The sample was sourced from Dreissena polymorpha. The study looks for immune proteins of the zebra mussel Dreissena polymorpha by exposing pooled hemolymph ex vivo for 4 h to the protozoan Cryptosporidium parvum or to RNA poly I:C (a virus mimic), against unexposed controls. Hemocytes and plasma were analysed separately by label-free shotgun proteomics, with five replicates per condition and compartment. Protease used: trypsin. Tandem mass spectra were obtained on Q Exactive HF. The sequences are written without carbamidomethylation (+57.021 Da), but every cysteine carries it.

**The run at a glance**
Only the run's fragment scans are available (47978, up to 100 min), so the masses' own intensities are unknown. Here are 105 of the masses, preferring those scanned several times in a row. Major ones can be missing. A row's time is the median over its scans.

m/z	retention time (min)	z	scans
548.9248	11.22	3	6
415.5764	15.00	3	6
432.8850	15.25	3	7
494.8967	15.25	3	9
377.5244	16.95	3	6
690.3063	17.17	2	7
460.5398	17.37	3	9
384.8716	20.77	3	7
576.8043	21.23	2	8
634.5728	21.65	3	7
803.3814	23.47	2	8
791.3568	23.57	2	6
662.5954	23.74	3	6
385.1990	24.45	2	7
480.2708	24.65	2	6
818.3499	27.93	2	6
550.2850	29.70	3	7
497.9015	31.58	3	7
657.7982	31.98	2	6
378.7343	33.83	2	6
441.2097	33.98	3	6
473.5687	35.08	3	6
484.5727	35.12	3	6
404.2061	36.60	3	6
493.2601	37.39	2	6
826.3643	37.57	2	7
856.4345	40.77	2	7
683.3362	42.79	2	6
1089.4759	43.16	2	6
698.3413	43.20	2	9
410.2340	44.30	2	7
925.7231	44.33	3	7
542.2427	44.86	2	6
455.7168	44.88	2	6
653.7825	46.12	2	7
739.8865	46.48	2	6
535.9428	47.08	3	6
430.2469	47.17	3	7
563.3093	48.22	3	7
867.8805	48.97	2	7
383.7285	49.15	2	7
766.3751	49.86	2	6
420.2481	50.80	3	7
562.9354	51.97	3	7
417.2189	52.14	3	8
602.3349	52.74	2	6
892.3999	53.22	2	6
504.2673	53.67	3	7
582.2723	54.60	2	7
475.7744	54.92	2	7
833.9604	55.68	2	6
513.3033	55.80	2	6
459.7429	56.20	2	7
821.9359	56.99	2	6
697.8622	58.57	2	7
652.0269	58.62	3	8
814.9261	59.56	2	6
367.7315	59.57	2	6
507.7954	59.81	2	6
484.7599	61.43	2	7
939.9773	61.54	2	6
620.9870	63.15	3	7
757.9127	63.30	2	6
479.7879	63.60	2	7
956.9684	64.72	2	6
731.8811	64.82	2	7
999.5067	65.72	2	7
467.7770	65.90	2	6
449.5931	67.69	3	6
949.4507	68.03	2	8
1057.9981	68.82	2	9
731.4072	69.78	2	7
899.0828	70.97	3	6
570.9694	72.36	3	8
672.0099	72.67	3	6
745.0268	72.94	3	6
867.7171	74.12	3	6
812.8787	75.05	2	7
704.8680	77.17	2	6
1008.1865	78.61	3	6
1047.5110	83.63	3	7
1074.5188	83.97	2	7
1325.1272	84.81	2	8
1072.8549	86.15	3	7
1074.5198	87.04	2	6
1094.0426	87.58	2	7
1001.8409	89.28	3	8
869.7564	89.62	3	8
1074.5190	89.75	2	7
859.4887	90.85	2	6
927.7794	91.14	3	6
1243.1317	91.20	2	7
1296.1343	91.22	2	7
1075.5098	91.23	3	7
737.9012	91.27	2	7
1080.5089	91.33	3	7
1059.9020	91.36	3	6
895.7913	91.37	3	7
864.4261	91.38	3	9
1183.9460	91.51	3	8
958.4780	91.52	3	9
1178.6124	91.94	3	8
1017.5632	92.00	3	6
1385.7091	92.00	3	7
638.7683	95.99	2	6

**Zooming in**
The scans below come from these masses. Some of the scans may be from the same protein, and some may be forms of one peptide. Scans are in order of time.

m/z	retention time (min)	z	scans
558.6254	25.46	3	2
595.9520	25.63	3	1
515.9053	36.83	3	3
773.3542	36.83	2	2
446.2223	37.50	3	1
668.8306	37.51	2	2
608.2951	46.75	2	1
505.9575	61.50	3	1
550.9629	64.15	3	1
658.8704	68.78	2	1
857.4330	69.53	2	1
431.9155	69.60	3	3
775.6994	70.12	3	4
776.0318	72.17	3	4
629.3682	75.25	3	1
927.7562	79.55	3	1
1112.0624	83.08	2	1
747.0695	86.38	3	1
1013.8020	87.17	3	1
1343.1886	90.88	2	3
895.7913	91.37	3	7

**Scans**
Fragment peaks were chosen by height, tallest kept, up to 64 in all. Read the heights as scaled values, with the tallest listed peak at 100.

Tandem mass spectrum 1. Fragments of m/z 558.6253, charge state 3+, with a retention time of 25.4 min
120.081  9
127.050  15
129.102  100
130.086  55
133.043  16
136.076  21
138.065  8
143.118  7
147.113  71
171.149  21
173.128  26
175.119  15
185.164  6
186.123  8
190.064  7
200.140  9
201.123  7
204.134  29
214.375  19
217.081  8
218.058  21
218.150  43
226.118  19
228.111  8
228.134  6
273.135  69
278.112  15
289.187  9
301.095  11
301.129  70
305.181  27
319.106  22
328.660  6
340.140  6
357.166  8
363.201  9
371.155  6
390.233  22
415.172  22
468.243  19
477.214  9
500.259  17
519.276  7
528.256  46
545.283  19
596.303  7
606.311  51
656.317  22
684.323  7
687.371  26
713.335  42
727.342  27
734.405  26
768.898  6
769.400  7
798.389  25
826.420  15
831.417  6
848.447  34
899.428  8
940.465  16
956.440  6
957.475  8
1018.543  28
Peak annotations:
147.113: y1 +K
218.150: y2 +A
289.187: y3 +A
390.233: y4 +T
519.276: y5 +E
606.311: y6 +S
734.405: y7 +K
848.447: y8 +N
1018.543: y10 +GL
687.371: y14^2
768.898: y15^2 +Y
301.129: b2 +HY
415.172: b4 +GG
528.256: b5 +L
656.317: b6 +Q
328.660: b6^2
713.335: b7 +G
826.420: b8 +L
940.465: b9 +N
129.102: y1-18
130.086: y1-17
200.140: y2-18
201.123: y2-17
831.417: y8-17
340.140: b3-18
273.135: a2
500.259: a5
217.081: int(SE)
228.134: int(LN)
278.112: int(YGG)
136.076: immonium Y
769.400: y15^2 M+1
Call: HYGGLQGLNKSETAAK (high)

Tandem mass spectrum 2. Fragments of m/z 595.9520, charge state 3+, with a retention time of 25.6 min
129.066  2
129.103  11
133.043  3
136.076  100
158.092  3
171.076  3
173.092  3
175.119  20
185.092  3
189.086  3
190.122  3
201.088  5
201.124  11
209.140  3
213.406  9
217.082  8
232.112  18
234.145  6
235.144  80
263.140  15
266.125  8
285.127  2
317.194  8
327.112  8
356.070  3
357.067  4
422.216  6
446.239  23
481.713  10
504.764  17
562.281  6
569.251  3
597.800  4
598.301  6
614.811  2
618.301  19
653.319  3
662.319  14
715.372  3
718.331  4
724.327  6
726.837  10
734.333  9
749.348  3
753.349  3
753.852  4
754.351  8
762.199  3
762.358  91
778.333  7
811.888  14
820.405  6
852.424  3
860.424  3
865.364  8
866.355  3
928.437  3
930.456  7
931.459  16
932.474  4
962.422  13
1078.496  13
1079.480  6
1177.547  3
Peak annotations:
175.119: y1 +R
317.194: y3 +AA
446.239: y4 +E
724.327: y6 +YD
852.424: y7 +K
504.764: y8^2 +R
562.281: y9^2 +D
597.800: y10^2 +A
662.319: y11^2 +E
726.837: y12^2 +E
762.358: y13^2 +A
811.888: y14^2 +V
263.140: b2 +YV
778.333: b7
158.092: y1-17
1177.547: y10-17
653.319: y11-18^2
718.331: y12-17^2
753.349: y13-18^2
753.852: y13-17^2
235.144: a2
173.092: int(AE-28)
201.088: int(AE)
136.076: immonium Y
Call: YVAEEADRKYDEAAR (high)

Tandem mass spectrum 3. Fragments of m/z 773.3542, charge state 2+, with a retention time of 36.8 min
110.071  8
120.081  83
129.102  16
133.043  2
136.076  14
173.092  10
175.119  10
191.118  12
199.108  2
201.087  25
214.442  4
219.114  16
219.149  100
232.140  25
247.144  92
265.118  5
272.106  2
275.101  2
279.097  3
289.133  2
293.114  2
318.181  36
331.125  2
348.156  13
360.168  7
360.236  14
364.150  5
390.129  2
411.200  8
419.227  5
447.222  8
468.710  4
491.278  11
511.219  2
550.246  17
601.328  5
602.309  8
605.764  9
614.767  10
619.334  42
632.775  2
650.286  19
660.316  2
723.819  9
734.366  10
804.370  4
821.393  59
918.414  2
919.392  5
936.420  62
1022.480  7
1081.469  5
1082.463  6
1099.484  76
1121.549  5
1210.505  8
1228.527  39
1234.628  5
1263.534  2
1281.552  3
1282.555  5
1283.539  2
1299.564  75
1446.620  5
Peak annotations:
175.119: y1 +R
232.140: y2 +G
360.236: y3 +K
491.278: y4 +M
619.334: y5 +Q
734.366: y6 +D
821.393: y7 +S
411.200: y7^2
936.420: y8 +D
468.710: y8^2
1099.484: y9 +Y
550.246: y9^2
1228.527: y10 +E
614.767: y10^2
1299.564: y11 +A
650.286: y11^2
1446.620: y12 +F
723.819: y12^2
247.144: b2 +VF
318.181: b3 +A
447.222: b4 +E
602.309: y5-17
804.370: y7-17
918.414: y8-18
919.392: y8-17
1081.469: y9-18
1082.463: y9-17
1210.505: y10-18
605.764: y10-18^2
1281.552: y11-18
219.149: a2
419.227: a4
173.092: int(AE-28)
191.118: int(FA-28)
201.087: int(AE)
219.114: int(FA)
265.118: int(EY-28)
275.101: int(EY-18)
279.097: int(YD)
293.114: int(EY)
331.125: int(SDQ)
348.156: int(FAE)
364.150: int(AEY)
511.219: int(FAEY)
120.081: immonium F
136.076: immonium Y
Call: VFAEYDSDQMKGR (high)
Looks chimeric with: CKAPTVENGKLVYQAHFNSR, 3+, precursor 773.73. Ions: b2 289.133, b3 360.168, y8 1022.480, y9 1121.549, y10 1234.628

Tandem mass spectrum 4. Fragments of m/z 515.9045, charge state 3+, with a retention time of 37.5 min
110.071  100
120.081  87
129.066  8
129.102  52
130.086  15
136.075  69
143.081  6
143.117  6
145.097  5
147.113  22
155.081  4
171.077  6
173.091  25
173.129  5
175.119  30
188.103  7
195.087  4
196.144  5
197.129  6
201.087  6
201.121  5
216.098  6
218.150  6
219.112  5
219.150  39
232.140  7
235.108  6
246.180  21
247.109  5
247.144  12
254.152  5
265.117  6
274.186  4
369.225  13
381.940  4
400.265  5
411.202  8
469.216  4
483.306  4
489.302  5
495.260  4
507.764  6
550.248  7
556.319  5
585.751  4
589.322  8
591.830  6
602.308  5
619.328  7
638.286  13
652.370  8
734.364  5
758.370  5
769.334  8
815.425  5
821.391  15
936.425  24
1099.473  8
Same neutral mass as scan 3, at another charge. Recurring here: that scan's y2, y5, y6, y7, y7^2, y8, y9 and y9^2.
Peak annotations:
175.119: y1 +R
232.140: y2 +G
619.328: y5 +QMK
734.364: y6 +D
821.391: y7 +S
411.202: y7^2
936.425: y8 +D
1099.473: y9 +Y
550.248: y9^2
247.144: b2 +VF
602.308: y5-17
219.150: a2
173.091: int(AE-28)
201.087: int(AE)
219.112: int(FA)
120.081: immonium F
136.075: immonium Y
Call: VFAEYDSDQMKGR (high)

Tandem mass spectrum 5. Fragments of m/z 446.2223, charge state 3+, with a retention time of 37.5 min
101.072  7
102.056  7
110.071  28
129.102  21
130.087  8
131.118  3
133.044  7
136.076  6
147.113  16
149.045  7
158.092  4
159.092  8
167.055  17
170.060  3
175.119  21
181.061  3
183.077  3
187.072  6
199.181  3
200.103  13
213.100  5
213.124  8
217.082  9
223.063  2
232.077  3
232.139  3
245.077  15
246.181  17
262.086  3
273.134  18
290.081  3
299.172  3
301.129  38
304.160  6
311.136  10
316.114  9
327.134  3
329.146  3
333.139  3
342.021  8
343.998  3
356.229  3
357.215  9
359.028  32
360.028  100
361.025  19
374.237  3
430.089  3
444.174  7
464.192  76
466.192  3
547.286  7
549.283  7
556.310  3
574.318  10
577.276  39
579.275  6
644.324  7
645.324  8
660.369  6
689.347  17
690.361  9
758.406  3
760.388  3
Peak annotations:
147.113: y1 +K
246.181: y2 +V
374.237: y3 +Q
574.318: y5 +EA
689.347: y6 +D
760.388: y7 +A
301.129: b2 +HY
464.192: b3 +Y
577.276: b4 +L
129.102: y1-18
130.087: y1-17
356.229: y3-18
357.215: y3-17
556.310: y5-18
273.134: a2
549.283: a4
299.172: int(AQV)
311.136: int(EAQ-18)
316.114: int(ADE)
329.146: int(EAQ)
444.174: int(DEAQ)
101.072: immonium Q
102.056: immonium E
110.071: immonium H
136.076: immonium Y
Call: HYYLADEAQVK (high)

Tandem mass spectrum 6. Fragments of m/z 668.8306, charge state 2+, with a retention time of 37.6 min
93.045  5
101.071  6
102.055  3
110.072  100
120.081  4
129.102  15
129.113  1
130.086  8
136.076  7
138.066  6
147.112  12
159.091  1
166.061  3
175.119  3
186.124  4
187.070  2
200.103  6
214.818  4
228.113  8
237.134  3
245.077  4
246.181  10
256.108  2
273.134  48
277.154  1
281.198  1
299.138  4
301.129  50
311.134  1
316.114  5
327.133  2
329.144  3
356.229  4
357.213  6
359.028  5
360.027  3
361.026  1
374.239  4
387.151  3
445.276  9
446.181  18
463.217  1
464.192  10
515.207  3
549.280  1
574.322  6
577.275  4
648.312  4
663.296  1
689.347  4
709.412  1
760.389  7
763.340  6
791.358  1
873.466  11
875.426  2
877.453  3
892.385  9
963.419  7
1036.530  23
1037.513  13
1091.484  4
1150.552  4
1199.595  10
The same neutral mass as scan 5, at another charge and at about the same time. Recurring here: scan 5's b3, b4, y1, y2, y3, y5, y6 and y7.
Peak annotations:
147.112: y1 +K
246.181: y2 +V
374.239: y3 +Q
445.276: y4 +A
574.322: y5 +E
689.347: y6 +D
760.389: y7 +A
873.466: y8 +L
1036.530: y9 +Y
1199.595: y10 +Y
301.129: b2 +HY
464.192: b3 +Y
577.275: b4 +L
648.312: b5 +A
763.340: b6 +D
892.385: b7 +E
963.419: b8 +A
1091.484: b9 +Q
129.102: y1-18
130.086: y1-17
356.229: y3-18
357.213: y3-17
446.181: b3-18
273.134: a2
549.280: a4
187.070: int(AD)
200.103: int(AQ)
245.077: int(DE)
277.154: int(YL)
299.138: int(YY-28)
311.134: int(EAQ-18)
316.114: int(ADE)
327.133: int(YY)
329.144: int(EAQ)
387.151: int(ADEA)
463.217: int(YLAD)
101.071: immonium Q
102.055: immonium E
110.072: immonium H
136.076: immonium Y
Call: HYYLADEAQVK (high)

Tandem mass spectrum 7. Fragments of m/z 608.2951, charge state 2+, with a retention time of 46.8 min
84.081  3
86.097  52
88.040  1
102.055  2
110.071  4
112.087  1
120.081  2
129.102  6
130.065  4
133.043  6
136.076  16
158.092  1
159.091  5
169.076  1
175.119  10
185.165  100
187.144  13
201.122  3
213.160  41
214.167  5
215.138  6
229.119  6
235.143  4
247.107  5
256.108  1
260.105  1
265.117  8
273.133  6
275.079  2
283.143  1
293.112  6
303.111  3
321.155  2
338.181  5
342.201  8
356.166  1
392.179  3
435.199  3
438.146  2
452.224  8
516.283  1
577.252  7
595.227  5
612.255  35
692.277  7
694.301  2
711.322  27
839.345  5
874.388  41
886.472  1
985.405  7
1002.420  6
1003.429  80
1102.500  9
Peak annotations:
175.119: y1 +R
338.181: y2 +Y
452.224: y3 +N
612.255: y4 +C
711.322: y5 +V
356.166: y5^2
874.388: y6 +Y
1003.429: y7 +E
1102.500: y8 +V
213.160: b2 +LV
342.201: b3 +E
158.092: y1-17
321.155: y2-17
435.199: y3-17
595.227: y4-17
694.301: y5-17
185.165: a2
201.122: int(VE-28)
229.119: int(VE)
260.105: int(VC)
265.117: int(EY-28)
275.079: int(CN)
293.112: int(EY)
392.179: int(VEY)
438.146: int(CNY)
86.097: immonium L/I
102.055: immonium E
112.087: immonium R-17
133.043: immonium C(cam)
136.076: immonium Y
Call: LVEYVCNYR (high)

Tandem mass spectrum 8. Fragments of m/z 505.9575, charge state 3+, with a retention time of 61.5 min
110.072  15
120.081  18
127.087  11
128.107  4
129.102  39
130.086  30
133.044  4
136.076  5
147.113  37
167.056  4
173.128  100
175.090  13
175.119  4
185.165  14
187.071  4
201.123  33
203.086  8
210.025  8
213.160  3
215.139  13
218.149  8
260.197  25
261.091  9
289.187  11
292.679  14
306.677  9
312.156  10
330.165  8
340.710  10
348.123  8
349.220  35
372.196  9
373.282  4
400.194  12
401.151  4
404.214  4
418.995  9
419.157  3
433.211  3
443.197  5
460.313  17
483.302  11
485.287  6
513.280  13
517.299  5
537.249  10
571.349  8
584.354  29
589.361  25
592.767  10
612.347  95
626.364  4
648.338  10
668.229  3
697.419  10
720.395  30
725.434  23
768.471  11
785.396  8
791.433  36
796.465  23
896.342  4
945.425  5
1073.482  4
Peak annotations:
147.113: y1 +K
260.197: y2 +L
720.395: y6
791.433: y7 +A
213.160: b2 +VL
483.302: b4 +RN
612.347: b5 +E
306.677: b5^2
725.434: b6 +L
796.465: b7 +A
129.102: y1-18
130.086: y1-17
185.165: a2
584.354: a5
768.471: a7
312.156: int(IES-18)
330.165: int(IES)
348.123: int(ESM)
400.194: int(RNE)
513.280: int(LRNE)
Call: VLRNELAIESMLK (high)

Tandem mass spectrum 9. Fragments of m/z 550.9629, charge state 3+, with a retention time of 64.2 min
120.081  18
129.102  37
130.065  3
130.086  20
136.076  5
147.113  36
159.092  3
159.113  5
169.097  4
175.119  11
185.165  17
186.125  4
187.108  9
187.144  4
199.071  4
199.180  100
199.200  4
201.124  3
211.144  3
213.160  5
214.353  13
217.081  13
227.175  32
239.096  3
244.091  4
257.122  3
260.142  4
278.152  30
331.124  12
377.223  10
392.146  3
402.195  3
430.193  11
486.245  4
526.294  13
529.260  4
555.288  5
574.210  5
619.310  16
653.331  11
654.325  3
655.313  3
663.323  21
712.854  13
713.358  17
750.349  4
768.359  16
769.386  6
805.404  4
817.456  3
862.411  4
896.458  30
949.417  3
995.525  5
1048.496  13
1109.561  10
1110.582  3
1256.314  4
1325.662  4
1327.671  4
Peak annotations:
147.113: y1 +K
278.152: y2 +M
377.223: y3 +V
653.331: y5 +FE
768.359: y6 +D
896.458: y7 +K
995.525: y8 +V
1109.561: y9 +N
555.288: y9^2
1325.662: y11 +SE
663.323: y11^2
712.854: y12^2 +V
769.386: y13^2 +L
227.175: b2 +LL
129.102: y1-18
130.086: y1-17
260.142: y2-18
750.349: y6-18
654.325: y11-18^2
199.180: a2
159.113: int(VS-28)
169.097: int(VS-18)
185.165: int(LV-28)
187.108: int(VS)
199.071: int(SE-18)
213.160: int(LV)
217.081: int(SE)
244.091: int(EN)
331.124: int(SEN)
392.146: int(DFE)
430.193: int(VSEN)
120.081: immonium F
713.358: y12^2 M+1
Call: LLVSENVKDFEVMK (high)

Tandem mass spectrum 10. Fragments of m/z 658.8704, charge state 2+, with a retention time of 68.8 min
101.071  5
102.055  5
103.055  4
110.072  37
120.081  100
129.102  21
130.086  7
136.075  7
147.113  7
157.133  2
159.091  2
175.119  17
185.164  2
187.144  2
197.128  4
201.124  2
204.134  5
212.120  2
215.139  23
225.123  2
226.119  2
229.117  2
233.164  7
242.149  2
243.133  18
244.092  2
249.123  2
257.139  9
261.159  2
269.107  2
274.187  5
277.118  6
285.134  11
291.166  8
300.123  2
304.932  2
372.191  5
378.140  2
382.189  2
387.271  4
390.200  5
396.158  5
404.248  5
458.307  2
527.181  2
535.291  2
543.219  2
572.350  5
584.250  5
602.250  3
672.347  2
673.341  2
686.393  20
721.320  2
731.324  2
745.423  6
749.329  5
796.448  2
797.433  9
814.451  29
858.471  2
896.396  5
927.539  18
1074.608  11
Peak annotations:
175.119: y1 +R
274.187: y2 +V
387.271: y3 +L
458.307: y4 +A
572.350: y5 +N
686.393: y6 +N
814.451: y7 +Q
927.539: y8 +L
1074.608: y9 +F
243.133: b2 +EL
390.200: b3 +F
225.123: b2-18
372.191: b3-18
102.055: a1
215.139: a2
233.164: int(LF-28)
242.149: int(LQ)
261.159: int(LF)
101.071: immonium Q
120.081: immonium F
Call: ELFLQNNALVR (high)
Looks chimeric with: HFETSFFFEEHMISGK, 3+, precursor 658.30. Ions: y1 147.113, y2 204.134, b2 285.134, y3 291.166, y4 404.248, y5 535.291, y6 672.347, b6 749.329, b7 896.396

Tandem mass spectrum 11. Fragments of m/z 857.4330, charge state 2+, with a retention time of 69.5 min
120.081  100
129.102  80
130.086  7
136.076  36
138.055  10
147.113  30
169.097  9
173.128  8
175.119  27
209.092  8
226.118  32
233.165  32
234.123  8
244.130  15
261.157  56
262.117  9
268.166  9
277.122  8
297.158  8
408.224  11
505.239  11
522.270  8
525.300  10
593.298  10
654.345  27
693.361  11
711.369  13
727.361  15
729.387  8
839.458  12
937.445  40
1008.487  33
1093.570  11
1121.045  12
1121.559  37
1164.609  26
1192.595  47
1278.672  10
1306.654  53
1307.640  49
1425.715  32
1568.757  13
Peak annotations:
147.113: y1 +K
522.270: y4 +NFN
593.298: y5 +A
261.157: b2 +FL
408.224: b3 +F
693.361: b5 +ER
937.445: b7 +ED
1008.487: b8 +A
1121.559: b9 +L
1192.595: b10 +A
1306.654: b11 +N
727.361: b12^2 +F
129.102: y1-18
130.086: y1-17
244.130: y2-17
505.239: y4-17
233.165: a2
1093.570: a9
1164.609: a10
234.123: int(NF-28)
262.117: int(NF)
120.081: immonium F
Call: FLFEREDALANFNK (high)

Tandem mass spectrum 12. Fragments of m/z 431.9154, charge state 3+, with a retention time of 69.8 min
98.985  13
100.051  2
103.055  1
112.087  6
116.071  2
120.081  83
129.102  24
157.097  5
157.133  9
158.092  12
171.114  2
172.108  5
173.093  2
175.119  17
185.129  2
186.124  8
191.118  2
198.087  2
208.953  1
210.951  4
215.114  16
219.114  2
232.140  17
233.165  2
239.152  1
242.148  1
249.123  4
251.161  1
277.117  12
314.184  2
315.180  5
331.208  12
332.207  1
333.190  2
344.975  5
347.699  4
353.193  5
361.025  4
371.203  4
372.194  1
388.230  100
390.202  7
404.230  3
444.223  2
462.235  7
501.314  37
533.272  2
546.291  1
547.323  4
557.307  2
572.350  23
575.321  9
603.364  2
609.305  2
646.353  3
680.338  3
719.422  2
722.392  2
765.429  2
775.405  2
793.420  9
Peak annotations:
175.119: y1 +R
388.230: y3 +NV
501.314: y4 +I
251.161: y4^2
609.305: b5
680.338: b6 +A
793.420: b7 +L
158.092: y1-17
371.203: y3-17
775.405: b7-18
765.429: a7
112.087: immonium R-17
Call: QTLEHALINVR (low)

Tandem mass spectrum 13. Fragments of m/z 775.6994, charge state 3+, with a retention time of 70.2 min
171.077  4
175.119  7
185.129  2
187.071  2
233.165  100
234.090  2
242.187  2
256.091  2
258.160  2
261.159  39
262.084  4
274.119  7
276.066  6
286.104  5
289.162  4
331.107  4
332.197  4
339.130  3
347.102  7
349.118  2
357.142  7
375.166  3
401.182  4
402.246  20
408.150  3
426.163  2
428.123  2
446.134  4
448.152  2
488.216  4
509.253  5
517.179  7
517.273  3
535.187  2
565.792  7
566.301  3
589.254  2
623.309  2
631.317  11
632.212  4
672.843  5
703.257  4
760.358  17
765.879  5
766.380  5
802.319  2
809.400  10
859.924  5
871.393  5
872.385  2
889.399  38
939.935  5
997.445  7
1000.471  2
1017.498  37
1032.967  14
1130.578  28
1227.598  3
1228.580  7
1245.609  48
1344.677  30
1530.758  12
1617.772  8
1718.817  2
Peak annotations:
175.119: y1 +R
289.162: y2 +N
402.246: y3 +L
517.273: y4 +D
631.317: y5 +N
760.358: y6 +E
889.399: y7 +E
1017.498: y8 +K
509.253: y8^2
1130.578: y9 +I
565.792: y9^2
1245.609: y10 +D
623.309: y10^2
1344.677: y11 +V
672.843: y11^2
1530.758: y12 +W
765.879: y12^2
1617.772: y13 +S
809.400: y13^2
1718.817: y14 +T
859.924: y14^2
939.935: y15^2 +C
997.445: y16^2 +D
1032.967: y17^2 +A
261.159: b2 +FL
332.197: b3 +A
871.393: y7-18
872.385: y7-17
1000.471: y8-17
1227.598: y10-18
1228.580: y10-17
233.165: a2
185.129: int(LA)
187.071: int(AD)
234.090: int(CT-28)
242.187: int(IK)
262.084: int(CT)
274.119: int(SW)
276.066: int(DC)
331.107: int(CTS-18)
347.102: int(ADC)
349.118: int(CTS)
375.166: int(TSW)
401.182: int(WVD)
448.152: int(ADCT)
488.216: int(SWVD)
766.380: y12^2 M+1
Call: FLADCTSWVDIKEENDLNR (high)

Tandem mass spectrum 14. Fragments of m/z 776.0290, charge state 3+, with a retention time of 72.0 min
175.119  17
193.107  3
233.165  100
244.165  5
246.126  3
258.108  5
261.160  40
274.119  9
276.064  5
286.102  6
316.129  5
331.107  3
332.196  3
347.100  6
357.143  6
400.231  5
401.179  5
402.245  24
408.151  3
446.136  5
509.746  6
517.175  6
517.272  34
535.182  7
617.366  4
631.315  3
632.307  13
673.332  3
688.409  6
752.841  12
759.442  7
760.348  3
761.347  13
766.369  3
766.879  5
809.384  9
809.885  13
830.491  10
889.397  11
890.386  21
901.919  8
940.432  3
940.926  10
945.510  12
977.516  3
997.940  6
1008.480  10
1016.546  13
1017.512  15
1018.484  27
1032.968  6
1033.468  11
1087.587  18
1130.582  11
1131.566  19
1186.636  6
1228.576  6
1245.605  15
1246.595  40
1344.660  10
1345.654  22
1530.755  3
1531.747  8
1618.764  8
Compared with scan 13, the neutral mass is about 0.99 Da heavier. Shared peaks include scan 13's b2, b3, y1, y3 and y4. Moved by the same mass, divided by the ion's charge: that scan's y5 to 632.307, y6 to 761.347, y7 to 890.386, y8 to 1018.484, y8^2 to 509.746.
Peak annotations:
175.119: y1 +R
402.245: y3 +LN
517.272: y4 +D
632.307: y5 +N(+0.98)
761.347: y6 +E
890.386: y7 +E
1018.484: y8 +K
509.746: y8^2
1131.566: y9 +I
1246.595: y10 +D
1345.654: y11 +V
673.332: y11^2
1531.747: y12 +W
766.369: y12^2
1618.764: y13 +S
809.885: y13^2
940.432: y15^2 +CT
997.940: y16^2 +D
1033.468: y17^2 +A
261.160: b2 +FL
332.196: b3 +A
1228.576: y10-18
233.165: a2
246.126: int(SW-28)
274.119: int(SW)
276.064: int(DC)
347.100: int(ADC)
401.179: int(WVD)
Call: FLADCTSWVDIKEEN(+0.98)DLNR (high)

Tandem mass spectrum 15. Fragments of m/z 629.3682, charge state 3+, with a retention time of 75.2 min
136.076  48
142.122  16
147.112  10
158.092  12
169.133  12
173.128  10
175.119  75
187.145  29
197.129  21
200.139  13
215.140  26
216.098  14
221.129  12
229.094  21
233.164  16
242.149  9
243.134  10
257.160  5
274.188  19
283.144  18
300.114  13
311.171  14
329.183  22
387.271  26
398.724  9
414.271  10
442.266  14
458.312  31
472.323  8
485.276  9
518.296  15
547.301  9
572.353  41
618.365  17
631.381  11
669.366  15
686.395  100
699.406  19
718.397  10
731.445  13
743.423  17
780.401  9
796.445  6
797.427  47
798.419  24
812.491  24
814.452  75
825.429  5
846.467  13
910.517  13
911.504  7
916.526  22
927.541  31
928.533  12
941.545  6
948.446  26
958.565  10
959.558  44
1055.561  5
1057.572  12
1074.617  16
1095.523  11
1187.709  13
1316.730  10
Against scan 10, the neutral mass is about 569.36 Da heavier. The peaks in common include that scan's y2, y3, y4, y5, y6, y7, y8 and y9. Shifted by that mass: scan 10's b2 to 812.491 (b7 here), b3 to 959.558 (b8 here).
Peak annotations:
175.119: y1 +R
274.188: y2 +V
387.271: y3 +L
458.312: y4 +A
572.353: y5 +N
686.395: y6 +N
814.452: y7 +Q
927.541: y8 +L
1074.617: y9 +F
1316.730: y11 +EL
215.140: b2 +LT
329.183: b3 +N
442.266: b4 +L
699.406: b6 +KE
812.491: b7 +L
959.558: b8 +F
158.092: y1-17
257.160: y2-17
669.366: y6-17
797.427: y7-17
910.517: y8-17
1057.572: y9-17
197.129: b2-18
311.171: b3-18
941.545: b8-18
187.145: a2
414.271: a4
216.098: int(TN)
229.094: int(NN)
242.149: int(LQ)
243.134: int(EL)
485.276: int(NLKE)
518.296: int(KELF)
Call: LTNLKELFLQNNALVR (high)

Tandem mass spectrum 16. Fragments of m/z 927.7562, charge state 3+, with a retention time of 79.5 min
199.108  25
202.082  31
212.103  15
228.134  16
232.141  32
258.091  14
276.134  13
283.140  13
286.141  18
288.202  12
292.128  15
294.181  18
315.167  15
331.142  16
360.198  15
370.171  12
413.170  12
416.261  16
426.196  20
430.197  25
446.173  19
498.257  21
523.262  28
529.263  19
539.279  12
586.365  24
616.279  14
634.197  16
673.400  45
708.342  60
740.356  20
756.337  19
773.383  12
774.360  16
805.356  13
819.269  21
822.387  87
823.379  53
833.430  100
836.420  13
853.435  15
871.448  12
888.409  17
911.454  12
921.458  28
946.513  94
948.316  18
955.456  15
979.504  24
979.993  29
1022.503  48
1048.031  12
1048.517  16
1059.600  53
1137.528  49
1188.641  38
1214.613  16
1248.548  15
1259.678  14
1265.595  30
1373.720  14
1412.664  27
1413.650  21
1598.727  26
Peak annotations:
288.202: y2 +LR
416.261: y3 +Q
586.365: y5 +GL
673.400: y6 +S
833.430: y7 +C
946.513: y8 +L
1059.600: y9 +I
1188.641: y10 +E
1259.678: y11 +A
1373.720: y12 +N
286.141: b3 +DGI
446.173: b4 +C
616.279: b6 +VA
756.337: b8-18
331.142: int(GIC)
634.197: int(PCTCD)
Call: DGICVASAPCTCDNAEILCSGLQLR selected as M+1 (high)

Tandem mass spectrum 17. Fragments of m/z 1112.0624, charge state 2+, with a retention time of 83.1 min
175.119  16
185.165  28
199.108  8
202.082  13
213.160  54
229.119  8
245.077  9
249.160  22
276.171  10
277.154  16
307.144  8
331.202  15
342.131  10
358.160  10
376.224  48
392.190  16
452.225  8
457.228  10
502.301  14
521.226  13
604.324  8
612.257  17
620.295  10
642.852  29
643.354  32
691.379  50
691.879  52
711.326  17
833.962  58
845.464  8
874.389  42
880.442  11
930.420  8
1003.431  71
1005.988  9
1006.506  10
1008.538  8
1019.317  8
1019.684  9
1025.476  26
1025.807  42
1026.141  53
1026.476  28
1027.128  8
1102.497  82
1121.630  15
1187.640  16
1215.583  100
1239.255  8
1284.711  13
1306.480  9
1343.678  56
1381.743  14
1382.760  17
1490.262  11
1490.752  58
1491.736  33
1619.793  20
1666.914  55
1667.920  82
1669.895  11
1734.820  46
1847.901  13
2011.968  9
Relative to scan 7, the neutral mass is about 1007.53 Da heavier. The peaks in common include that scan's y1, y3, y4, y5, y6, y7 and y8.
Peak annotations:
175.119: y1 +R
452.225: y3 +NY
612.257: y4 +C
711.326: y5 +V
874.389: y6 +Y
1003.431: y7 +E
1102.497: y8 +V
1215.583: y9 +L
1343.678: y10 +K
1490.752: y11 +F
1619.793: y12 +E
1734.820: y13 +D
1847.901: y14 +I
1005.988: y15^2 +Y
213.160: b2 +VL
376.224: b3 +Y
880.442: b7
1008.538: b8 +K
1121.630: b9 +L
185.165: a2
229.119: int(ID)
245.077: int(DE)
249.160: int(LY-28)
276.171: int(FK)
277.154: int(LY)
358.160: int(IDE)
521.226: int(YIDE)
Call: VLYIDEFKLVEYVCNYR (high)

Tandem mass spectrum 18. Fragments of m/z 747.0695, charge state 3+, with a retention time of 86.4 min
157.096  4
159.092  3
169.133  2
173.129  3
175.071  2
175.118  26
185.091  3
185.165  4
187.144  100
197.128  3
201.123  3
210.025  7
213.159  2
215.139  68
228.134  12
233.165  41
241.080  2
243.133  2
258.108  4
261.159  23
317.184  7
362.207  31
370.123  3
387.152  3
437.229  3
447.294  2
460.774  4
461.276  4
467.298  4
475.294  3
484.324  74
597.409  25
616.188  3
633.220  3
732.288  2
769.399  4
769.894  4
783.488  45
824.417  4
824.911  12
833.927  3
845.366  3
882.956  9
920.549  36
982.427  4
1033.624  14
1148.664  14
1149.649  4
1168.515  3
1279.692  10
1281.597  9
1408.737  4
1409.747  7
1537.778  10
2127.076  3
Peak annotations:
175.118: y1 +R
484.324: y4 +PVI
597.409: y5 +I
783.488: y6 +W
920.549: y7 +H
460.774: y7^2
1033.624: y8 +L
1148.664: y9 +D
1279.692: y10 +M
1408.737: y11 +E
1537.778: y12 +E
769.399: y12^2
882.956: y14^2 +VQ
215.139: b2 +TL
362.207: b3 +F
475.294: b4 +I
467.298: y4-17
824.417: y13-18^2
824.911: y13-17^2
197.128: b2-18
187.144: a2
447.294: a4
185.165: int(IV-28)
213.159: int(IV)
228.134: int(VQ)
233.165: int(LF-28)
258.108: int(QE)
261.159: int(LF)
387.152: int(QEE)
437.229: int(LHW)
159.092: immonium W
461.276: y7^2 M+1
769.894: y12^2 M+1
Call: TLFIVQEEMDLHWIPVIR (high)

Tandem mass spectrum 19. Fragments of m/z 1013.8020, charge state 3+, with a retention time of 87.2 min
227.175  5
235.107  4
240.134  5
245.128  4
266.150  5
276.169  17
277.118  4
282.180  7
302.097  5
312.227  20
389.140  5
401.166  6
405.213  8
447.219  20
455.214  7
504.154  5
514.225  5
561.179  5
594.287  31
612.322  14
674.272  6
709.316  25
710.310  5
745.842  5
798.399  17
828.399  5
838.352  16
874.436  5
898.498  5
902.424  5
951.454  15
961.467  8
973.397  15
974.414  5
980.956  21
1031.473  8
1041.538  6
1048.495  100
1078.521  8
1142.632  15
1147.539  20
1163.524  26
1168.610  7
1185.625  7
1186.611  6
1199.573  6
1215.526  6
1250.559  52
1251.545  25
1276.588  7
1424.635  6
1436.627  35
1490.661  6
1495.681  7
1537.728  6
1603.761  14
Peak annotations:
447.219: y4
594.287: y5 +F
709.316: y6 +D
838.352: y7 +E
951.454: y8 +L
1048.495: y9 +P
1163.524: y10 +D
1250.559: y11 +S
1436.627: y12 +W
276.169: b2 +FK
405.213: b3 +E
874.436: b8
1490.661: b13
745.842: b13^2
1603.761: b14 +L
1031.473: y9-17
710.310: y12-17^2
227.175: int(LL)
266.150: int(PPA)
455.214: int(DPLE)
504.154: int(PMCD)
Call: FKEPPAFGPMCDLLWSDPLEDFGNEK (high)

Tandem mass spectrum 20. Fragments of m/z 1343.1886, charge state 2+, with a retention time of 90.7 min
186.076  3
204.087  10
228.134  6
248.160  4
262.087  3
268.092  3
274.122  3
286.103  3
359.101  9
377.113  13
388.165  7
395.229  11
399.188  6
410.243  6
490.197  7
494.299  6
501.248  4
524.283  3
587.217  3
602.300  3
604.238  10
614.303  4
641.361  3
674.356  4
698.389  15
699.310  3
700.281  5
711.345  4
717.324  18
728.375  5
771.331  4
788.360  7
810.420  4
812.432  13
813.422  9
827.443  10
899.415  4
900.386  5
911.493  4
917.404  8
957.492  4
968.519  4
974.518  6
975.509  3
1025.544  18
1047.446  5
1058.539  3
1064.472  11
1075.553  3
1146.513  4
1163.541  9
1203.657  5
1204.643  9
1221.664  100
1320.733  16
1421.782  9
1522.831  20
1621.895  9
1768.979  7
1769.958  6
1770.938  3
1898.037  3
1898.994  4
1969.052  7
Peak annotations:
248.160: y2 +TK
395.229: y3 +F
494.299: y4 +V
641.361: y5 +F
698.389: y6 +G
812.432: y7 +N
911.493: y8 +V
968.519: y9 +G
1025.544: y10 +G
1221.664: y12 +PV
1320.733: y13 +V
1421.782: y14 +T
1522.831: y15 +T
1621.895: y16 +V
1768.979: y17 +F
1969.052: y19 +AE
377.113: b3 +DTC
490.197: b4 +I
604.238: b5 +N
717.324: b6 +I
788.360: b7 +A
917.404: b8 +E
1064.472: b9 +F
1163.541: b10 +V
1203.657: y12-18
1204.643: y12-17
359.101: b3-18
587.217: b5-17
699.310: b6-18
771.331: b7-17
900.386: b8-17
1047.446: b9-17
1146.513: b10-17
228.134: int(IN)
262.087: int(TC)
274.122: int(CI)
388.165: int(CIN)
410.243: int(PVGGV)
501.248: int(CINI)
524.283: int(PVGGVN)
Call: DTCINIAEFVTTVPVGGVNGFVFTK (high)

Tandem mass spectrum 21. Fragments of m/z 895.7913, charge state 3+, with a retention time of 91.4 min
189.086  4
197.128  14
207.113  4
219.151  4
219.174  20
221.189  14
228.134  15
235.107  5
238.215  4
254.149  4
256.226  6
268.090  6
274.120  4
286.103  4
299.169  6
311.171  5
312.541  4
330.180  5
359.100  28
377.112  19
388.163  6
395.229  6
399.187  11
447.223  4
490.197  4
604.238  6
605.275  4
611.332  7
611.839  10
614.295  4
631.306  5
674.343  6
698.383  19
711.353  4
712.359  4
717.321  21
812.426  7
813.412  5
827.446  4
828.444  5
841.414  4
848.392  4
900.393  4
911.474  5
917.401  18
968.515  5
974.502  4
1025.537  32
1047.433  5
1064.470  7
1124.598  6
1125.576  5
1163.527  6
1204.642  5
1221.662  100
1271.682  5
Same neutral mass as scan 20, at another charge. The peaks in common include scan 20's b9, b10, y3, y6, y7, y9, y10 and y12.
Peak annotations:
395.229: y3 +FTK
698.383: y6 +GFV
812.426: y7 +N
968.515: y9 +GV
1025.537: y10 +G
1124.598: y11 +V
1221.662: y12 +P
611.332: y12^2
377.112: b3 +DTC
490.197: b4 +I
604.238: b5 +N
717.321: b6 +I
917.401: b8 +AE
1064.470: b9 +F
1163.527: b10 +V
1204.642: y12-17
359.100: b3-18
1047.433: b9-17
189.086: a2
197.128: int(VP)
228.134: int(IN)
254.149: int(PVG)
274.120: int(CI)
299.169: int(NIA)
311.171: int(PVGG)
388.163: int(CIN)
447.223: int(AEFV)
611.839: y12^2 M+1
Call: DTCINIAEFVTTVPVGGVNGFVFTK (high)

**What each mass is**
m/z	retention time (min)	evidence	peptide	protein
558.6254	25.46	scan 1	HYGGLQGLNKSETAAK	Phosphoglycerate mutase (A0A9D4ESX3)
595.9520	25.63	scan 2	YVAEEADRKYDEAAR	Tropomyosin (A0A9D4QRY0)
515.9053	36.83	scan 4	VFAEYDSDQMKGR	Uncharacterized protein (A0A9D4J1D9)
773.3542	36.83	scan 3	VFAEYDSDQMKGR	Uncharacterized protein (A0A9D4J1D9)
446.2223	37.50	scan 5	HYYLADEAQVK	Phosphoglycerate mutase (A0A9D4ESX3)
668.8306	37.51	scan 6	HYYLADEAQVK	Phosphoglycerate mutase (A0A9D4ESX3)
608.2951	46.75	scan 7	LVEYVCNYR	Uncharacterized protein (A0A9D4J1D9)
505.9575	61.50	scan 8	VLRNELAIESMLK	Uncharacterized protein (A0A9D4JP94)
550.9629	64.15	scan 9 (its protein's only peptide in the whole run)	LLVSENVKDFEVMK	C1q domain-containing protein (A0A9D4FY88) (rests on one peptide)
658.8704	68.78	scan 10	ELFLQNNALVR	Uncharacterized protein (A0A9D4HWE7)
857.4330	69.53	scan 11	FLFEREDALANFNK	Uncharacterized protein (A0A9D4N5A3)
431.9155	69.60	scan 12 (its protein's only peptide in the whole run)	QTLEHALINVR (only a guess)	Uncharacterized protein (A0A9D3YI36), if the peptide is right (rests on one peptide)
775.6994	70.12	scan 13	FLADCTSWVDIKEENDLNR	Uncharacterized protein (A0A9D4J1D9)
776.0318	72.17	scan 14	FLADCTSWVDIKEEN(+0.98)DLNR	Uncharacterized protein (A0A9D4J1D9)
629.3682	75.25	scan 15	LTNLKELFLQNNALVR	Uncharacterized protein (A0A9D4HWE7)
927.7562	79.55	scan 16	DGICVASAPCTCDNAEILCSGLQLR selected as M+1	Uncharacterized protein (A0A9D4HWE7)
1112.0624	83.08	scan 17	VLYIDEFKLVEYVCNYR	Uncharacterized protein (A0A9D4J1D9)
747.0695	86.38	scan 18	TLFIVQEEMDLHWIPVIR	Phosphoglycerate mutase (A0A9D4ESX3)
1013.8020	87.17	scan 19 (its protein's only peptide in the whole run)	FKEPPAFGPMCDLLWSDPLEDFGNEK	Serine/threonine-protein phosphatase (A0A9D4LSF6) (rests on one peptide)
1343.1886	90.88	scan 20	DTCINIAEFVTTVPVGGVNGFVFTK	Uncharacterized protein (A0A9D4J1D9)
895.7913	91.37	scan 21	DTCINIAEFVTTVPVGGVNGFVFTK	Uncharacterized protein (A0A9D4J1D9)

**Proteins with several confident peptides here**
- Scans 1, 5, 6 and 18: 3 peptides of Phosphoglycerate mutase (DPMN_164016, A0A9D4ESX3). These scans cover residues 67-84, 92-107 and 228-238 of its 251 residues.
- Scans 3, 4, 7, 13, 14, 17, 20 and 21: 5 peptides of Uncharacterized protein (DPMN_145644, A0A9D4J1D9). These scans cover residues 426-444, 452-464 and 533-574 of its 667 residues.
- Scans 10, 15 and 16: 3 peptides of Uncharacterized protein (DPMN_041665, A0A9D4HWE7). These scans cover residues 27-51 and 146-161 of its 222 residues.